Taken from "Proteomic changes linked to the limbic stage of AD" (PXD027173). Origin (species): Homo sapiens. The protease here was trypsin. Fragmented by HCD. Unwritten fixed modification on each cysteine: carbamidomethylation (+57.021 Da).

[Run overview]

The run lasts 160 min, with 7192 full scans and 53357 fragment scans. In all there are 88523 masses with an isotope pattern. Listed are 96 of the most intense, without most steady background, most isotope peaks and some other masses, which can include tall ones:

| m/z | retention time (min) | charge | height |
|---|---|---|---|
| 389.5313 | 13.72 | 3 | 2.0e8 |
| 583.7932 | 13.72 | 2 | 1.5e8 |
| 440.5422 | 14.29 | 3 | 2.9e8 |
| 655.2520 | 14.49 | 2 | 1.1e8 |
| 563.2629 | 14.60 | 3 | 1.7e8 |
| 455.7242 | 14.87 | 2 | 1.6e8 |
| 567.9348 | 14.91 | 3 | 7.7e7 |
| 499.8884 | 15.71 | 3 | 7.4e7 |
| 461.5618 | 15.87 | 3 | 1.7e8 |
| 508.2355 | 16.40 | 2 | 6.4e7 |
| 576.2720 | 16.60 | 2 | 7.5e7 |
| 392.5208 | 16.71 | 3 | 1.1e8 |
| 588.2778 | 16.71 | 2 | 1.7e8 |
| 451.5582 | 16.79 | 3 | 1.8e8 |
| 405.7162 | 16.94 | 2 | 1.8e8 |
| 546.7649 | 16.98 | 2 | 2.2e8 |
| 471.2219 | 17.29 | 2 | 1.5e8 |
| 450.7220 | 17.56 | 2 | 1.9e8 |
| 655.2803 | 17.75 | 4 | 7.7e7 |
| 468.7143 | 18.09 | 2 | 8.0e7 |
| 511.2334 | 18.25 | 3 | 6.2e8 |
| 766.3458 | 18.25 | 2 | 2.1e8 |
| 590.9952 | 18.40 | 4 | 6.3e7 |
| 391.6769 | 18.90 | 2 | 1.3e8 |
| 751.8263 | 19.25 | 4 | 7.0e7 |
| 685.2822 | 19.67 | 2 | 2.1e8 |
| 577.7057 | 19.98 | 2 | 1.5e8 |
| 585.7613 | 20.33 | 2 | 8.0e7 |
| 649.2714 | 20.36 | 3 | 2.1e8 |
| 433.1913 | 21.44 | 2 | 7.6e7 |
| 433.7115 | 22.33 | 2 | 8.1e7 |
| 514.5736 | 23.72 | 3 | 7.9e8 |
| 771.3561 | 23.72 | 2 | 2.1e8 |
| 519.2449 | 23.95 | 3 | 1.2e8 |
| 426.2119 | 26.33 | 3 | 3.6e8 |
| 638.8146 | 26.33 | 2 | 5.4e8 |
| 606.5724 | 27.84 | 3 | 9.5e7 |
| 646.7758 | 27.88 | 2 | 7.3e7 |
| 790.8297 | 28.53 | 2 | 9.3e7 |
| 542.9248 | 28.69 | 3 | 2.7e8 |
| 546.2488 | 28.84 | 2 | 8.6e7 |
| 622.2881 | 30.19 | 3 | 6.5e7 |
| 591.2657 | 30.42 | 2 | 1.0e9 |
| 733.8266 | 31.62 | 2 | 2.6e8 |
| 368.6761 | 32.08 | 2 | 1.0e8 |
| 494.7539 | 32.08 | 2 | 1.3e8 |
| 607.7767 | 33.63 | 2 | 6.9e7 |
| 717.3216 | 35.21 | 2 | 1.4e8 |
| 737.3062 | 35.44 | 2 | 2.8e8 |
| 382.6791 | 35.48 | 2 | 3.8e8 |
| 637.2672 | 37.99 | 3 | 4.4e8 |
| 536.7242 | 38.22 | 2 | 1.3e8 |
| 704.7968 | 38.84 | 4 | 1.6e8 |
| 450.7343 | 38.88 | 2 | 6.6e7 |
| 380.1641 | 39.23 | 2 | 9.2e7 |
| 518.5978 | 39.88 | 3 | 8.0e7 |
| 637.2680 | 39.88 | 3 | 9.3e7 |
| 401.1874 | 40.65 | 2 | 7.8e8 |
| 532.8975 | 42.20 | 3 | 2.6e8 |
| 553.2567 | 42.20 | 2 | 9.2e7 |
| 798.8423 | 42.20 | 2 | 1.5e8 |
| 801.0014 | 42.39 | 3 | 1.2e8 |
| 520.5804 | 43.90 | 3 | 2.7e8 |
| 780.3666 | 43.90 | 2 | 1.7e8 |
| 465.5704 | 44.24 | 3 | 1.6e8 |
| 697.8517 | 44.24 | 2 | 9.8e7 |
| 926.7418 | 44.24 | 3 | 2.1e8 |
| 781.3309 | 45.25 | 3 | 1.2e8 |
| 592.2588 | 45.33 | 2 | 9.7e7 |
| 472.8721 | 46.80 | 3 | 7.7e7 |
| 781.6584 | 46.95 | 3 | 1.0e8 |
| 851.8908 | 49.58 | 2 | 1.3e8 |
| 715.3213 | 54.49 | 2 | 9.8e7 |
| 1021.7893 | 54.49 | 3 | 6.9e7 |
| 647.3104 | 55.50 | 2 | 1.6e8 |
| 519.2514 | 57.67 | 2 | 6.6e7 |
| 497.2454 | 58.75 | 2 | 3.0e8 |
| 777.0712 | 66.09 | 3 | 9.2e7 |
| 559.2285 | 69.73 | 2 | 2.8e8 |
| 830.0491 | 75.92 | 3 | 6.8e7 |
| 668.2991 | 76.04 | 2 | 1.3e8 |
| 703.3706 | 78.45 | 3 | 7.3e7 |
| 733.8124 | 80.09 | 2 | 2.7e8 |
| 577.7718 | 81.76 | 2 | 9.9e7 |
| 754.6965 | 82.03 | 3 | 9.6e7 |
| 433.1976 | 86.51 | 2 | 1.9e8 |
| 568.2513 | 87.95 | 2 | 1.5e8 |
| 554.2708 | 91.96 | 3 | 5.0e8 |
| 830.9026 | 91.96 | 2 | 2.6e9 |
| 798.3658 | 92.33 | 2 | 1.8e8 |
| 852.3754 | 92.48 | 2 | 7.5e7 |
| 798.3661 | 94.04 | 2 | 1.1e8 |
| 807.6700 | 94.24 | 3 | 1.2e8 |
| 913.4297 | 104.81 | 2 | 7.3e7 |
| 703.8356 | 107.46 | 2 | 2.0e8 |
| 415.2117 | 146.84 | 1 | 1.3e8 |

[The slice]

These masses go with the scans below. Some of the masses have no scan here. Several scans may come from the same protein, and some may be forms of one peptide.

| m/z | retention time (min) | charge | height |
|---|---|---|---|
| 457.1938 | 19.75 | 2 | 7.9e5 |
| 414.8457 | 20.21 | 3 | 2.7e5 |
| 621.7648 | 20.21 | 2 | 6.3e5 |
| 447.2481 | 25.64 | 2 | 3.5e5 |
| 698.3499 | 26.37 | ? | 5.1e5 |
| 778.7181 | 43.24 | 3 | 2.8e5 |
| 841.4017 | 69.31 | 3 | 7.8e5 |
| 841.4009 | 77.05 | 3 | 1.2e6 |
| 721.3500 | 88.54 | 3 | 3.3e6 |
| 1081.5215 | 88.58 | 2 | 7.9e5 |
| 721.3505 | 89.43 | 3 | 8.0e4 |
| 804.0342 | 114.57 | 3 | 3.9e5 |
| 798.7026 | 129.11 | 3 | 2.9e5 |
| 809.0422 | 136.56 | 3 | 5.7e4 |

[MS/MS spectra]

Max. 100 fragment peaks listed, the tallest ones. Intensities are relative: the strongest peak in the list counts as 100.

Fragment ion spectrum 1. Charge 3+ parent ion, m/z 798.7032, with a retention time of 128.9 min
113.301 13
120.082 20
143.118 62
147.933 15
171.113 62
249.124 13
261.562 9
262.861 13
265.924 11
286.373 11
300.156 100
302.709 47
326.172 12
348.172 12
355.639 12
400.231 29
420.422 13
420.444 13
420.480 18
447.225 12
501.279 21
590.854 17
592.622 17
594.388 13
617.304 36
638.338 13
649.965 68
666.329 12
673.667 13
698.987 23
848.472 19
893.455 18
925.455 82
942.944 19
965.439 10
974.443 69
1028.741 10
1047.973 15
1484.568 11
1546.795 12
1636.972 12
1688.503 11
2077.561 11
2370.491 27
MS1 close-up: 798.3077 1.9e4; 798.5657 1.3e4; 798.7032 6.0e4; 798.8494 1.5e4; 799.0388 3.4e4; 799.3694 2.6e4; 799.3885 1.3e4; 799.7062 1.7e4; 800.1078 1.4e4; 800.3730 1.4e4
Top hit: GLEFPM(+15.99)TDLDMLS(+79.97)PIHTPQR
Assignment confidence: fairly confident
Source protein: Target of Myb1 membrane trafficking protein (TOM1, O60784)
Fragment matches: F immonium (120.082), a2 (143.118), b2 (171.113), b3 (300.156), y3 (400.231), b4 (447.225), y4 (501.279), y5 (638.338), y17^3 (698.987), y7 (848.472), y16-98^2 (925.455), y16-18^2 (965.439), y16^2 (974.443), y17^2 (1047.973)

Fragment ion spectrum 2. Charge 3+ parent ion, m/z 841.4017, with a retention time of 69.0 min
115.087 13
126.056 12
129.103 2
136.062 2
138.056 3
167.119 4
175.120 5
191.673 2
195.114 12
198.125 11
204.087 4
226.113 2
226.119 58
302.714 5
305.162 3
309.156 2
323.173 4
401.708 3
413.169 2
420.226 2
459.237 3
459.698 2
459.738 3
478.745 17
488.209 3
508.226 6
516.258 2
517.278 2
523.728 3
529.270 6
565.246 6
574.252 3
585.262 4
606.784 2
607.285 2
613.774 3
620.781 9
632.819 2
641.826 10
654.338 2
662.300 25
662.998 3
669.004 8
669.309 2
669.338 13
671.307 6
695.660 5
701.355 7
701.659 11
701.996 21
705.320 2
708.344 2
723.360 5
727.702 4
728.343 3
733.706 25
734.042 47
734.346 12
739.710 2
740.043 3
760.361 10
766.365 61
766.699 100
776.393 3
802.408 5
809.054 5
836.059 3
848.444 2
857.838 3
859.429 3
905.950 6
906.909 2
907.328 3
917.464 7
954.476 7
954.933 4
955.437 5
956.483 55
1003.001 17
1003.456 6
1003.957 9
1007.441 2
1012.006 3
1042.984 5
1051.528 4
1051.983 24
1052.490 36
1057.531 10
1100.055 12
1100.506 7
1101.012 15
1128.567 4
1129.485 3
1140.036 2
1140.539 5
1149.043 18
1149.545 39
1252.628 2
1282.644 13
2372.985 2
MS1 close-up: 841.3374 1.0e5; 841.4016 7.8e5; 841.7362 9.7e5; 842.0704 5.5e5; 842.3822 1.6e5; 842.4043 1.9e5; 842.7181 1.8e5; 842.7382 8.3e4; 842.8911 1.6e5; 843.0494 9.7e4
Top hit: PQPPPPPPGAHS(+79.97)PGATPGPGTATAER
Assignment confidence: fairly confident
Fragment matches: y1 (175.120), a2 (198.125), b2 (226.119), b3-18 (305.162), int(PGPG) (309.156), b3 (323.173), y8^2 (401.708), b4 (420.226), y10^2 (478.745), b5 (517.278), y11^2 (529.270), b12^2 (620.781), y14-18^2 (632.819), y14^2 (641.826), b13^2 (669.309), y24^3 (766.365), y24^3 13C (766.699), y8 (802.408), y25^3 (809.054), y9 (859.429), y20-98^2 (905.950), y21-98^2 (954.476), y20^2 (954.933), y20^2 13C (955.437), y10 (956.483), y22-98^2 (1003.001), y21^2 (1003.456), y21^2 13C (1003.957), y22-18^2 (1042.984), y23-98^2 (1051.528), y22^2 (1051.983), y22^2 13C (1052.490), y11 (1057.531), y24-98^2 (1100.055), b24-18^2 (1101.012), y12 (1128.567), y24-18^2 (1140.036), y24-17^2 (1140.539), y24^2 (1149.043), y24^2 13C (1149.545), y14 (1282.644)

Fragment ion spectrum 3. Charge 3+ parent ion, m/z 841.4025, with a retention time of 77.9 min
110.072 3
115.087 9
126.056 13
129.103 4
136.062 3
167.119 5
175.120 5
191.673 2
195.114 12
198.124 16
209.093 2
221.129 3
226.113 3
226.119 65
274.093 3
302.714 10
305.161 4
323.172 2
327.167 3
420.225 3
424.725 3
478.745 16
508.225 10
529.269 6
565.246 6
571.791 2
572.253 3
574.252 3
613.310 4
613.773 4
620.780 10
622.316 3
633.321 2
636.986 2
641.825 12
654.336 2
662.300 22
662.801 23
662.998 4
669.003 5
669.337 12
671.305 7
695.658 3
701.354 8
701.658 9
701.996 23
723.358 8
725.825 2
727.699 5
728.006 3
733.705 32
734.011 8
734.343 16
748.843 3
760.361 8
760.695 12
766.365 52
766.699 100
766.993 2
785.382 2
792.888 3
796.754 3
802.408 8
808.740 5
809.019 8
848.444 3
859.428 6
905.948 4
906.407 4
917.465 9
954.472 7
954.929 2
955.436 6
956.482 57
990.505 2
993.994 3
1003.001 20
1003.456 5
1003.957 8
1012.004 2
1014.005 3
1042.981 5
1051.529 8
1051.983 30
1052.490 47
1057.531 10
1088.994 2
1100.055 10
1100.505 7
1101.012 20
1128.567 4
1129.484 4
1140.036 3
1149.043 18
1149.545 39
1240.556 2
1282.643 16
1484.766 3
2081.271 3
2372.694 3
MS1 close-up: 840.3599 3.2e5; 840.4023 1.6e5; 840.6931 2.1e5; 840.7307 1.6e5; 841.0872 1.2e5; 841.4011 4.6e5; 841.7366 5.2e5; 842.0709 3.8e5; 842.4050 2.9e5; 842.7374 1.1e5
The same precursor as scan 2, but 9 min later. The peaks in common include that scan's y12, y14, y14^2, y20^2, y21^2, y22^2, y24^2 and y24^3.
Top hit: PQPPPPPPGAHS(+79.97)PGATPGPGTATAER
Assignment confidence: fairly confident
Fragment matches: H immonium (110.072), y1 (175.120), a2 (198.124), b2-17 (209.093), b2 (226.119), b3-18 (305.161), b3 (323.172), int(PGAT) (327.167), b4 (420.225), y10^2 (478.745), y11^2 (529.269), b12-98^2 (571.791), b12^2 (620.780), y14^2 (641.825), y23^3 (734.011), y23^3 13C (734.343), y24^3 (766.365), y24^3 13C (766.699), y8-17 (785.382), y8 (802.408), precursor-98^3 (808.740), y9 (859.428), y20-98^2 (905.948), y19^2 (906.407), y21-98^2 (954.472), y20^2 (954.929), y10 (956.482), y22-98^2 (1003.001), y21^2 (1003.456), y21^2 13C (1003.957), y22-18^2 (1042.981), y23-98^2 (1051.529), y22^2 (1051.983), y22^2 13C (1052.490), y11 (1057.531), y24-98^2 (1100.055), b24-18^2 (1101.012), y12 (1128.567), y24-18^2 (1140.036), y24^2 (1149.043), y24^2 13C (1149.545), b12 (1240.556), y14 (1282.643)

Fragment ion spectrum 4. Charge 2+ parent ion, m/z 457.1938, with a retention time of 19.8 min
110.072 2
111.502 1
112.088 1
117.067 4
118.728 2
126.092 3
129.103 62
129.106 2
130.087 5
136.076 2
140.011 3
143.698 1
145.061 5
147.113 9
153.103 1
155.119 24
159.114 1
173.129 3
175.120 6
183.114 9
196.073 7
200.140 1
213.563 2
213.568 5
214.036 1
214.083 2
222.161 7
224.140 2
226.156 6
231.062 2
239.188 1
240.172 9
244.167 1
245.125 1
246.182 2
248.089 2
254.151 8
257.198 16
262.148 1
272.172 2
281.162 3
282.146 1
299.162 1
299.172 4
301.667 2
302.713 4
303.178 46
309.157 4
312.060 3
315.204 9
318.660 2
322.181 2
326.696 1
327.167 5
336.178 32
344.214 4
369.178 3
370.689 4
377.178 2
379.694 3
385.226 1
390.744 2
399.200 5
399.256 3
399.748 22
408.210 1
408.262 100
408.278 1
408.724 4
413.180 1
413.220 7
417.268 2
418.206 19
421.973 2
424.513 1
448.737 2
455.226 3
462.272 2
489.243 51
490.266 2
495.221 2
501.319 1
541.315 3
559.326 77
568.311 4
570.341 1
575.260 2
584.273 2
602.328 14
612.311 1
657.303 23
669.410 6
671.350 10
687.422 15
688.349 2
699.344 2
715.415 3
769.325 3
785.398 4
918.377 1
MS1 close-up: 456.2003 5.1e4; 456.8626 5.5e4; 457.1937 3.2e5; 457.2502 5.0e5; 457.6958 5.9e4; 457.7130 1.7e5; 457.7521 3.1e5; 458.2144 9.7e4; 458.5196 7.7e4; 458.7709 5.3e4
Top hit: GSS(+79.97)LADQR
Assignment confidence: confident
Source protein: Target of Myb1 membrane trafficking protein (TOM1, O60784)
Fragment matches: R-17 immonium (112.088), a2 (117.067), b2 (145.061), y1 (175.120), b3-98 (214.083), y4^2 (245.125), y5^2 (301.667), y2 (303.178), b3 (312.060), b4-98 (327.167), y6-98^2 (336.178), y7-98^2 (379.694), precursor-98^2 (408.210), y3 (418.206), y4 (489.243), y5 (602.328), y6-98 (671.350), y6 (769.325)

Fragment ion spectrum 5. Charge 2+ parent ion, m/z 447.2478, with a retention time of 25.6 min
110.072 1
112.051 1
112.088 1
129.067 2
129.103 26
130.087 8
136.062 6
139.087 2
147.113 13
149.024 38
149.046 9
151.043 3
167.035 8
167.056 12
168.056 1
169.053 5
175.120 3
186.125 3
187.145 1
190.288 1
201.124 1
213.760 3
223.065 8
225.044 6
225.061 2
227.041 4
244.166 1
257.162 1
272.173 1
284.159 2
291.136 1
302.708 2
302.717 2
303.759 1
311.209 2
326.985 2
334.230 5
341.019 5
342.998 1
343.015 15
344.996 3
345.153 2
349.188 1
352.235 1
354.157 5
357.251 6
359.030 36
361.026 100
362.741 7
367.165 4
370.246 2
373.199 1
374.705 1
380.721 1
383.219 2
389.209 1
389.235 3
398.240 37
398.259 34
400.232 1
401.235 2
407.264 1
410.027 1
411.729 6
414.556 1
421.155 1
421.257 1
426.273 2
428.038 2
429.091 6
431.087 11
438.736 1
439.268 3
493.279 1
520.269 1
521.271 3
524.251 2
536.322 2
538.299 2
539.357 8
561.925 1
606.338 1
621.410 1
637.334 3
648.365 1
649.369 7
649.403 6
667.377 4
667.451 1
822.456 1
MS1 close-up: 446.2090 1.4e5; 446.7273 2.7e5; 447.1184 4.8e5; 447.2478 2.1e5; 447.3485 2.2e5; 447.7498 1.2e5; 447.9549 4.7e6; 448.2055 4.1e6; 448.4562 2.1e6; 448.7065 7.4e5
Top hit: AGKLS(+79.97)PLK
Assignment confidence: confident
Source protein: Iron-responsive element-binding protein 2 (IREB2, P48200) (or a close relative)
Fragment matches: b2 (129.067), y1-18 (129.103), y1-17 (130.087), y1 (147.113), b3 (257.162), y6-98^2 (334.230), b4-18 (352.235), y3 (357.251), y7-98^2 (362.741), b4 (370.246), y6-17^2 (374.705), y6^2 (383.219), precursor-98^2 (398.259), y7^2 (411.729), y4-98 (426.273), precursor-17^2 (438.736), b5-98 (439.268), y4 (524.251), b6-98 (536.322), y5-98 (539.357), y5 (637.334), b7-98 (649.403), y6-98 (667.451), y7 (822.456)

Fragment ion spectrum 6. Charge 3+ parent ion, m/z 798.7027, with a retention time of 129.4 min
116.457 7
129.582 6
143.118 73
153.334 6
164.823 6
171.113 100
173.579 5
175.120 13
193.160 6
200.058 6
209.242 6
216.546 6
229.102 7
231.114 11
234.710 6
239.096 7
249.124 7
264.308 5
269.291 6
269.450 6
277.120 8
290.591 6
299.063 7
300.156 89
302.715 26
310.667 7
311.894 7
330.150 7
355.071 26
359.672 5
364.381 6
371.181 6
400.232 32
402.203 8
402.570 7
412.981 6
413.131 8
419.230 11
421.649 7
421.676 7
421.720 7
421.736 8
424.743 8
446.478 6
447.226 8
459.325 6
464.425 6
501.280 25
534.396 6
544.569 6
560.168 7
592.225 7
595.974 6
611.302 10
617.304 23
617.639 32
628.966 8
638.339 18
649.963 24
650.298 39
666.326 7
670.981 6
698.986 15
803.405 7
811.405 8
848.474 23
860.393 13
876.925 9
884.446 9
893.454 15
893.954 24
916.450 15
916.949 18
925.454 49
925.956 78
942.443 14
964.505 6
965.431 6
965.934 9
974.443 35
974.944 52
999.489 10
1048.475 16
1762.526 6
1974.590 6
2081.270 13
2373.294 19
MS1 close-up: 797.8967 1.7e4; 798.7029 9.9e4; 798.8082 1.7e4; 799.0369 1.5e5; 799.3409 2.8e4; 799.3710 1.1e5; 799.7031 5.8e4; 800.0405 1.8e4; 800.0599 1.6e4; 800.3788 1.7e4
The same precursor as scan 1. A modification may sit on another residue here, which would move the fragments between the two sites. Shared peaks include scan 1's b3, b4, y3, y4, y5, y7, y16^2 and y17^3.
Top hit: GLEFPMTDLDM(+15.99)LS(+79.97)PIHTPQR
Assignment confidence: fairly confident
Competing matches: GLEFPMT(+79.97)DLDM(+15.99)LSPIHTPQR (doubtful)
Positional isomers that this scan does not fully resolve.
Source protein: Target of Myb1 membrane trafficking protein (TOM1, O60784)
Fragment matches (top candidate): a2 (143.118), b2 (171.113), y1 (175.120), b3 (300.156), y5-18^2 (310.667), int(PMT) (330.150), y3 (400.232), a4 (419.230), y7^2 (424.743), b4 (447.226), y4 (501.280), y5 (638.339), y17^3 (698.986), y14-98^2 (811.405), y7 (848.474), y14^2 (860.393), y15-98^2 (876.925), y16-98^2 (925.454), y16-98^2 13C (925.956), y16-64^2 (942.443), y16-18^2 (965.431), y16-17^2 (965.934), y16^2 (974.443), y16^2 13C (974.944)

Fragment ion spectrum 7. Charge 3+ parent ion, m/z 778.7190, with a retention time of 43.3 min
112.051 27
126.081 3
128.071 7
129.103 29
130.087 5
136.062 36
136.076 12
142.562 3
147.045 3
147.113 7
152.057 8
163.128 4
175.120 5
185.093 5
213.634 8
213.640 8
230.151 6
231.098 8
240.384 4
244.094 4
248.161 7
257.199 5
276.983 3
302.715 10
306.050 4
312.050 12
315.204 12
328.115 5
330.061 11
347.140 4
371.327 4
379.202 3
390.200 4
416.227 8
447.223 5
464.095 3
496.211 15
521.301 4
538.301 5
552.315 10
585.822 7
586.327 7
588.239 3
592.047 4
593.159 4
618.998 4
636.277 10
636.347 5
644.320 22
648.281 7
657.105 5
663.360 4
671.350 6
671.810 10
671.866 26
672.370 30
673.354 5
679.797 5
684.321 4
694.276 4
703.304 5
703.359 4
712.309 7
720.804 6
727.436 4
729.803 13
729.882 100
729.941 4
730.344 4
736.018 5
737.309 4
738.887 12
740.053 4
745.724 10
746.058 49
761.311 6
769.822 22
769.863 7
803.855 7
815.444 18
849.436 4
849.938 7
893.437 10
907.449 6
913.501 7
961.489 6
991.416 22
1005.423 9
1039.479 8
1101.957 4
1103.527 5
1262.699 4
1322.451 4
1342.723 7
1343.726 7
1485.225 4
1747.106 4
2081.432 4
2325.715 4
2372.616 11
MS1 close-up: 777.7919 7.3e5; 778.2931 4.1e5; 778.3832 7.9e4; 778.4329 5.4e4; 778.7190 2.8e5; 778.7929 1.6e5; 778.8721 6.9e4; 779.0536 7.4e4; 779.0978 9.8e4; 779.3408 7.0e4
Top hit: no confident match

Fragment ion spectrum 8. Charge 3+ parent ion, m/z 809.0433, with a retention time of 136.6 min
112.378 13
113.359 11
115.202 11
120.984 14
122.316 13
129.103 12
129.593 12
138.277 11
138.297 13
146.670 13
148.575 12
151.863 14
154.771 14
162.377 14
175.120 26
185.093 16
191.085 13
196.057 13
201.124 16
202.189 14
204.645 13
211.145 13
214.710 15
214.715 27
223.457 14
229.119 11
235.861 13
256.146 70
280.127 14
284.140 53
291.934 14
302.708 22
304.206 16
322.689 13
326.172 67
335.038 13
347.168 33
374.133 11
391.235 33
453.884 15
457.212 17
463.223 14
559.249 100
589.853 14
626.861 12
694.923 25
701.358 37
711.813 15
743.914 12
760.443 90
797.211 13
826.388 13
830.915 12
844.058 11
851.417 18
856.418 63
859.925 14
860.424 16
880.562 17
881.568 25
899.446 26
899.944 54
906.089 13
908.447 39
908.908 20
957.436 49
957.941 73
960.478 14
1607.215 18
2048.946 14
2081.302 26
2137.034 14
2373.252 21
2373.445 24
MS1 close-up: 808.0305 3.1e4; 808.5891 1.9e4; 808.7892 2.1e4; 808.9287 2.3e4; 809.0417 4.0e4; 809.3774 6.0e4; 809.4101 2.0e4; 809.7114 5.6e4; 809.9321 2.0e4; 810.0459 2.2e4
Top hit: DLPWPPPVGQLDSS(+79.97)PSLPDGDR
Assignment confidence: fairly confident
Competing matches: DLPWPPPVGQLDS(+79.97)SPSLPDGDR (doubtful)
Positional isomers that this scan does not fully resolve.
Source protein: SH2 domain-containing adapter protein F (SHF, Q7M4L6)
Fragment matches (top candidate): y1 (175.120), a2 (201.124), b2 (229.119), y5^2 (280.127), b3 (326.172), y3 (347.168), int(PPPV) (391.235), y9-98^2 (463.223), y5 (559.249), y8 (856.418), y17-98^2 (859.925), y17-98^2 13C (860.424), y18-98^2 (908.447), y17^2 (908.908), y18^2 (957.436), y18^2 13C (957.941)

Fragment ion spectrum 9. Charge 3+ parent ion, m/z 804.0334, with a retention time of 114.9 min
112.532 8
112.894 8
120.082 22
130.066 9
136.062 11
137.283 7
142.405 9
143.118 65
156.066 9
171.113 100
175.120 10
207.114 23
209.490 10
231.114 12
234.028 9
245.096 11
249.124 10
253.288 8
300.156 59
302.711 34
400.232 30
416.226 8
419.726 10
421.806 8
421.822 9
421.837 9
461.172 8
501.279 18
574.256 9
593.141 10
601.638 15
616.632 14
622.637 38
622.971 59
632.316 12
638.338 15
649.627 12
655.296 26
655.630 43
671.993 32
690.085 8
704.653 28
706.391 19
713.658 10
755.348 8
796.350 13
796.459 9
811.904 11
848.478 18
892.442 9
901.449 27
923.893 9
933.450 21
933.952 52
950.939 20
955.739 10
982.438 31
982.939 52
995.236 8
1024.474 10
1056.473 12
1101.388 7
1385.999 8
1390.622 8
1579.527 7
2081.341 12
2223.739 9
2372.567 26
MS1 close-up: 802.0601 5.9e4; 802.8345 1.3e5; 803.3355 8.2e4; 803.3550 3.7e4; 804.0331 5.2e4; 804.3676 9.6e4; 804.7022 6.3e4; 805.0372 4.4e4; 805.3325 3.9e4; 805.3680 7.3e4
Compared with scan 1, this peptide measures about 15.99 Da heavier. The peaks in common include that scan's b2, b3, y3, y4, y5 and y7. Moved by the same mass, divided by the ion's charge: scan 1's y16^2 to 982.438.
Top hit: GLEFPM(+15.99)TDLDM(+15.99)LS(+79.97)PIHTPQR
Assignment confidence: fairly confident
Source protein: Target of Myb1 membrane trafficking protein (TOM1, O60784)
Fragment matches: F immonium (120.082), a2 (143.118), b2 (171.113), y1 (175.120), b3 (300.156), y3 (400.232), y7-17^2 (416.226), int(PM(+15.99)TD) (461.172), y4 (501.279), int(PM(+15.99)TDL) (574.256), y5 (638.338), y7 (848.478), y16-98^2 (933.450), y16^2 (982.438), y16^2 13C (982.939), y11 (1390.622)

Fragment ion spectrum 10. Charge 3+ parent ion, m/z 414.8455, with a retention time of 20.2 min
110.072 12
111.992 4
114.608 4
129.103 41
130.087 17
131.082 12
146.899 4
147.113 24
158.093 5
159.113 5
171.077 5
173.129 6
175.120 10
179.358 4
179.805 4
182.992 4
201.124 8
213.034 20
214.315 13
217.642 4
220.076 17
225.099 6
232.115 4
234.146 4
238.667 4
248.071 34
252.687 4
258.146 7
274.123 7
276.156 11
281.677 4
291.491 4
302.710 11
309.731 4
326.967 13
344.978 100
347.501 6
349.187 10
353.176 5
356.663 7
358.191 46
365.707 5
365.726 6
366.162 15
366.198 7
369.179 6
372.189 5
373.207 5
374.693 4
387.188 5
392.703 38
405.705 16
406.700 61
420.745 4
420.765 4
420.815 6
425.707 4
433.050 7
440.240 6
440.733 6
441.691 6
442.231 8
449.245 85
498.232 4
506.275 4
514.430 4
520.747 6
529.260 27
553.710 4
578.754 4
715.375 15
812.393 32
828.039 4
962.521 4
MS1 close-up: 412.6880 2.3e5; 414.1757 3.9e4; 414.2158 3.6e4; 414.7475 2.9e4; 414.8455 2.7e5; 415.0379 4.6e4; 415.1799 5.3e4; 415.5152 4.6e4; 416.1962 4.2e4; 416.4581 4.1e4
Top hit: SCLS(+79.97)PGREEK
Assignment confidence: confident
Source protein: SH2 domain-containing adapter protein F (SHF, Q7M4L6)
Fragment matches: y1-18 (129.103), y1-17 (130.087), y1 (147.113), a2 (220.076), b2 (248.071), y2-18 (258.146), y2 (276.156), y6-18^2 (349.187), y6^2 (358.191), y3-18 (387.188), y7-98^2 (392.703), y7^2 (441.691), y8-98^2 (449.245), y8^2 (498.232), y9-98^2 (529.260), y6 (715.375)

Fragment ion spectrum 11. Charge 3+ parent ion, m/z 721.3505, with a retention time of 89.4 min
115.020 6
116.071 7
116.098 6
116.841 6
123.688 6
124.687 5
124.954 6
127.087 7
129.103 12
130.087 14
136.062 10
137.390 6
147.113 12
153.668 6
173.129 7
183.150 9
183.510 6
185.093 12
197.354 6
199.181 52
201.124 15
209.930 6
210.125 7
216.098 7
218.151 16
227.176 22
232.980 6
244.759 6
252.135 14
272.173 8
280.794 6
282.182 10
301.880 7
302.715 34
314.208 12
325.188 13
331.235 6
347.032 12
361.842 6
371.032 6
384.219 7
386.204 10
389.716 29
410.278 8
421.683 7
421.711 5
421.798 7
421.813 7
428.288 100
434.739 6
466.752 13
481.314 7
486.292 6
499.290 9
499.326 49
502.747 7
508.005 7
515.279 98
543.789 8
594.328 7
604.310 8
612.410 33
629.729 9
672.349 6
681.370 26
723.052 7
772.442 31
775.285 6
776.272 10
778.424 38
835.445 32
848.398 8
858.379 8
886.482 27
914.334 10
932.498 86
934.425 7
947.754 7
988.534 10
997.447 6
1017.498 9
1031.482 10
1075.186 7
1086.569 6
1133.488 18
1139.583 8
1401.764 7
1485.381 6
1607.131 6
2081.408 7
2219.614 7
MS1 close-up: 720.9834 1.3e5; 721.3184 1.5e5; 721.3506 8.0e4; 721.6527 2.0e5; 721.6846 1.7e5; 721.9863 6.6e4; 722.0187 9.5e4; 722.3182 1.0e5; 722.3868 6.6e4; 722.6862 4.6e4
Top hit: LPNLSS(+79.97)PSAEGPPGPPSGPAPR
Assignment confidence: leaning
Competing matches: LPNLS(+79.97)SPSAEGPPGPPSGPAPR (doubtful); LPNLSSPS(+79.97)AEGPPGPPSGPAPR (doubtful)
Positional isomers that this scan does not fully resolve.
Source protein: Target of Myb1 membrane trafficking protein (TOM1, O60784)
Fragment matches (top candidate): a2 (183.150), int(GPP) (252.135), y2 (272.173), b3 (325.188), y8^2 (389.716), y10^2 (466.752), y11^2 (515.279), y12^2 (543.789), b6-98 (594.328), y7 (681.370), y8 (778.424), y9 (835.445), b8-18 (858.379), y10 (932.498), y12 (1086.569), b11 (1133.488)

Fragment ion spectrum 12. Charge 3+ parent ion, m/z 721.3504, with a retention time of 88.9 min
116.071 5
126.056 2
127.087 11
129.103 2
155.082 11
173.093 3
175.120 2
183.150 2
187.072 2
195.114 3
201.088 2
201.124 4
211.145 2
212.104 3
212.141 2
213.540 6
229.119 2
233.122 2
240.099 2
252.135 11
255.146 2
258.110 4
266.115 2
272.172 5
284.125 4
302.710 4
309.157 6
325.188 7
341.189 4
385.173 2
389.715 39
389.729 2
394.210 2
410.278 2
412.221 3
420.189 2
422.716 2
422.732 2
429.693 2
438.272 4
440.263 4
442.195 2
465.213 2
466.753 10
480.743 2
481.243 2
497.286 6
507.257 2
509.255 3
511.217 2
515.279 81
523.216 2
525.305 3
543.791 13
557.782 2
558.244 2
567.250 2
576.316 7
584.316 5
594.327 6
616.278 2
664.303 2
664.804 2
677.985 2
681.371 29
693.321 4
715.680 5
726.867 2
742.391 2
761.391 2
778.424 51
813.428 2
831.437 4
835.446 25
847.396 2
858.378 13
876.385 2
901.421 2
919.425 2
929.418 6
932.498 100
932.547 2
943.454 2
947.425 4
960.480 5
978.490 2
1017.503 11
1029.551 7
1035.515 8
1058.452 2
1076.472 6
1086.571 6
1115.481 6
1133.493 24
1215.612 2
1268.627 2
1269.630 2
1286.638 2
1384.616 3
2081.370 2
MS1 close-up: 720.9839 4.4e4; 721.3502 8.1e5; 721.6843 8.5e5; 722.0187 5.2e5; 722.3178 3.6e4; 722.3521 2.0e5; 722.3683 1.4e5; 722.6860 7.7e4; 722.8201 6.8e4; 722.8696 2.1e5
Top hit: LPNLSS(+79.97)PSAEGPPGPPSGPAPR
Assignment confidence: fairly confident
Source protein: Target of Myb1 membrane trafficking protein (TOM1, O60784)
Fragment matches: int(GP-28) (127.087), int(GP) (155.082), int(AE-28) (173.093), y1 (175.120), a2 (183.150), int(EG) (187.072), int(PP) (195.114), int(AE) (201.088), int(LS) (201.124), b2 (211.145), int(PN) (212.104), int(AEG-18) (240.099), int(GPP) (252.135), y2-17 (255.146), int(AEG) (258.110), int(EGP-18) (266.115), y2 (272.172), int(EGP) (284.125), int(GPPG) (309.157), b3 (325.188), y7^2 (341.189), int(PSAE) (385.173), y8^2 (389.715), a4 (410.278), int(PNLS) (412.221), b4 (438.272), y4 (440.263), int(PSAEG) (442.195), y10^2 (466.753), y5 (497.286), int(PPSGPA) (507.257), y11^2 (515.279), b5 (525.305), y12^2 (543.791), y6 (584.316), b6-98 (594.327), y7 (681.371), precursor-17^3 (715.680), y16-18^2 (726.867), y8-17 (761.391), y8 (778.424), y9 (835.446), b8-18 (858.378), b8 (876.385), y19^2 (919.425), b9-18 (929.418), y10 (932.498), b9 (947.425), b10-98 (978.490), y11 (1029.551), b11-98 (1035.515), b10-18 (1058.452), b10 (1076.472), y12 (1086.571), b11-18 (1115.481), b11 (1133.493), y13 (1215.612), y14-17 (1269.630), b14 (1384.616)

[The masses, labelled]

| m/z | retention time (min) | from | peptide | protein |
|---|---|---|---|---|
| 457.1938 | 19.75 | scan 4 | GSS(+79.97)LADQR | TOM1 |
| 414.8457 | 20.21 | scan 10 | SCLS(+79.97)PGREEK | SHF |
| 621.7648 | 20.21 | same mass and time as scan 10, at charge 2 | SCLS(+79.97)PGREEK | SHF |
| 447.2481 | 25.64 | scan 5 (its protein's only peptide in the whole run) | AGKLS(+79.97)PLK | IREB2 (or a close relative) (rests on one peptide) |
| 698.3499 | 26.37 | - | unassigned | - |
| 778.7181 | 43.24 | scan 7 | unassigned | - |
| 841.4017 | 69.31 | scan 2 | PQPPPPPPGAHS(+79.97)PGATPGPGTATAER | - |
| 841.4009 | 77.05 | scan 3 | PQPPPPPPGAHS(+79.97)PGATPGPGTATAER | - |
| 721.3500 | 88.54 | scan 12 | LPNLSS(+79.97)PSAEGPPGPPSGPAPR | TOM1 |
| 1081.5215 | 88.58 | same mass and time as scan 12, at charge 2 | LPNLSS(+79.97)PSAEGPPGPPSGPAPR | TOM1 |
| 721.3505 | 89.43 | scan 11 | LPNLSS(+79.97)PSAEGPPGPPSGPAPR (site uncertain) | TOM1 |
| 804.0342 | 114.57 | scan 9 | GLEFPM(+15.99)TDLDM(+15.99)LS(+79.97)PIHTPQR | TOM1 |
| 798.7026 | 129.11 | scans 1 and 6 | GLEFPMTDLDM(+15.99)LS(+79.97)PIHTPQR (site uncertain) | TOM1 |
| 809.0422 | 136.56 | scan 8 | DLPWPPPVGQLDSS(+79.97)PSLPDGDR (site uncertain) | SHF |

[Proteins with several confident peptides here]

- Scans 1, 4, 6, 9, 11 and 12: 3 peptides of Target of Myb1 membrane trafficking protein (TOM1, O60784). These scans cover residues 148-167, 374-381 and 457-478 of its 492 residues.
- Scans 8 and 10: 2 peptides of SH2 domain-containing adapter protein F (SHF, Q7M4L6). These scans cover residues 225-246 and 273-282 of its 423 residues.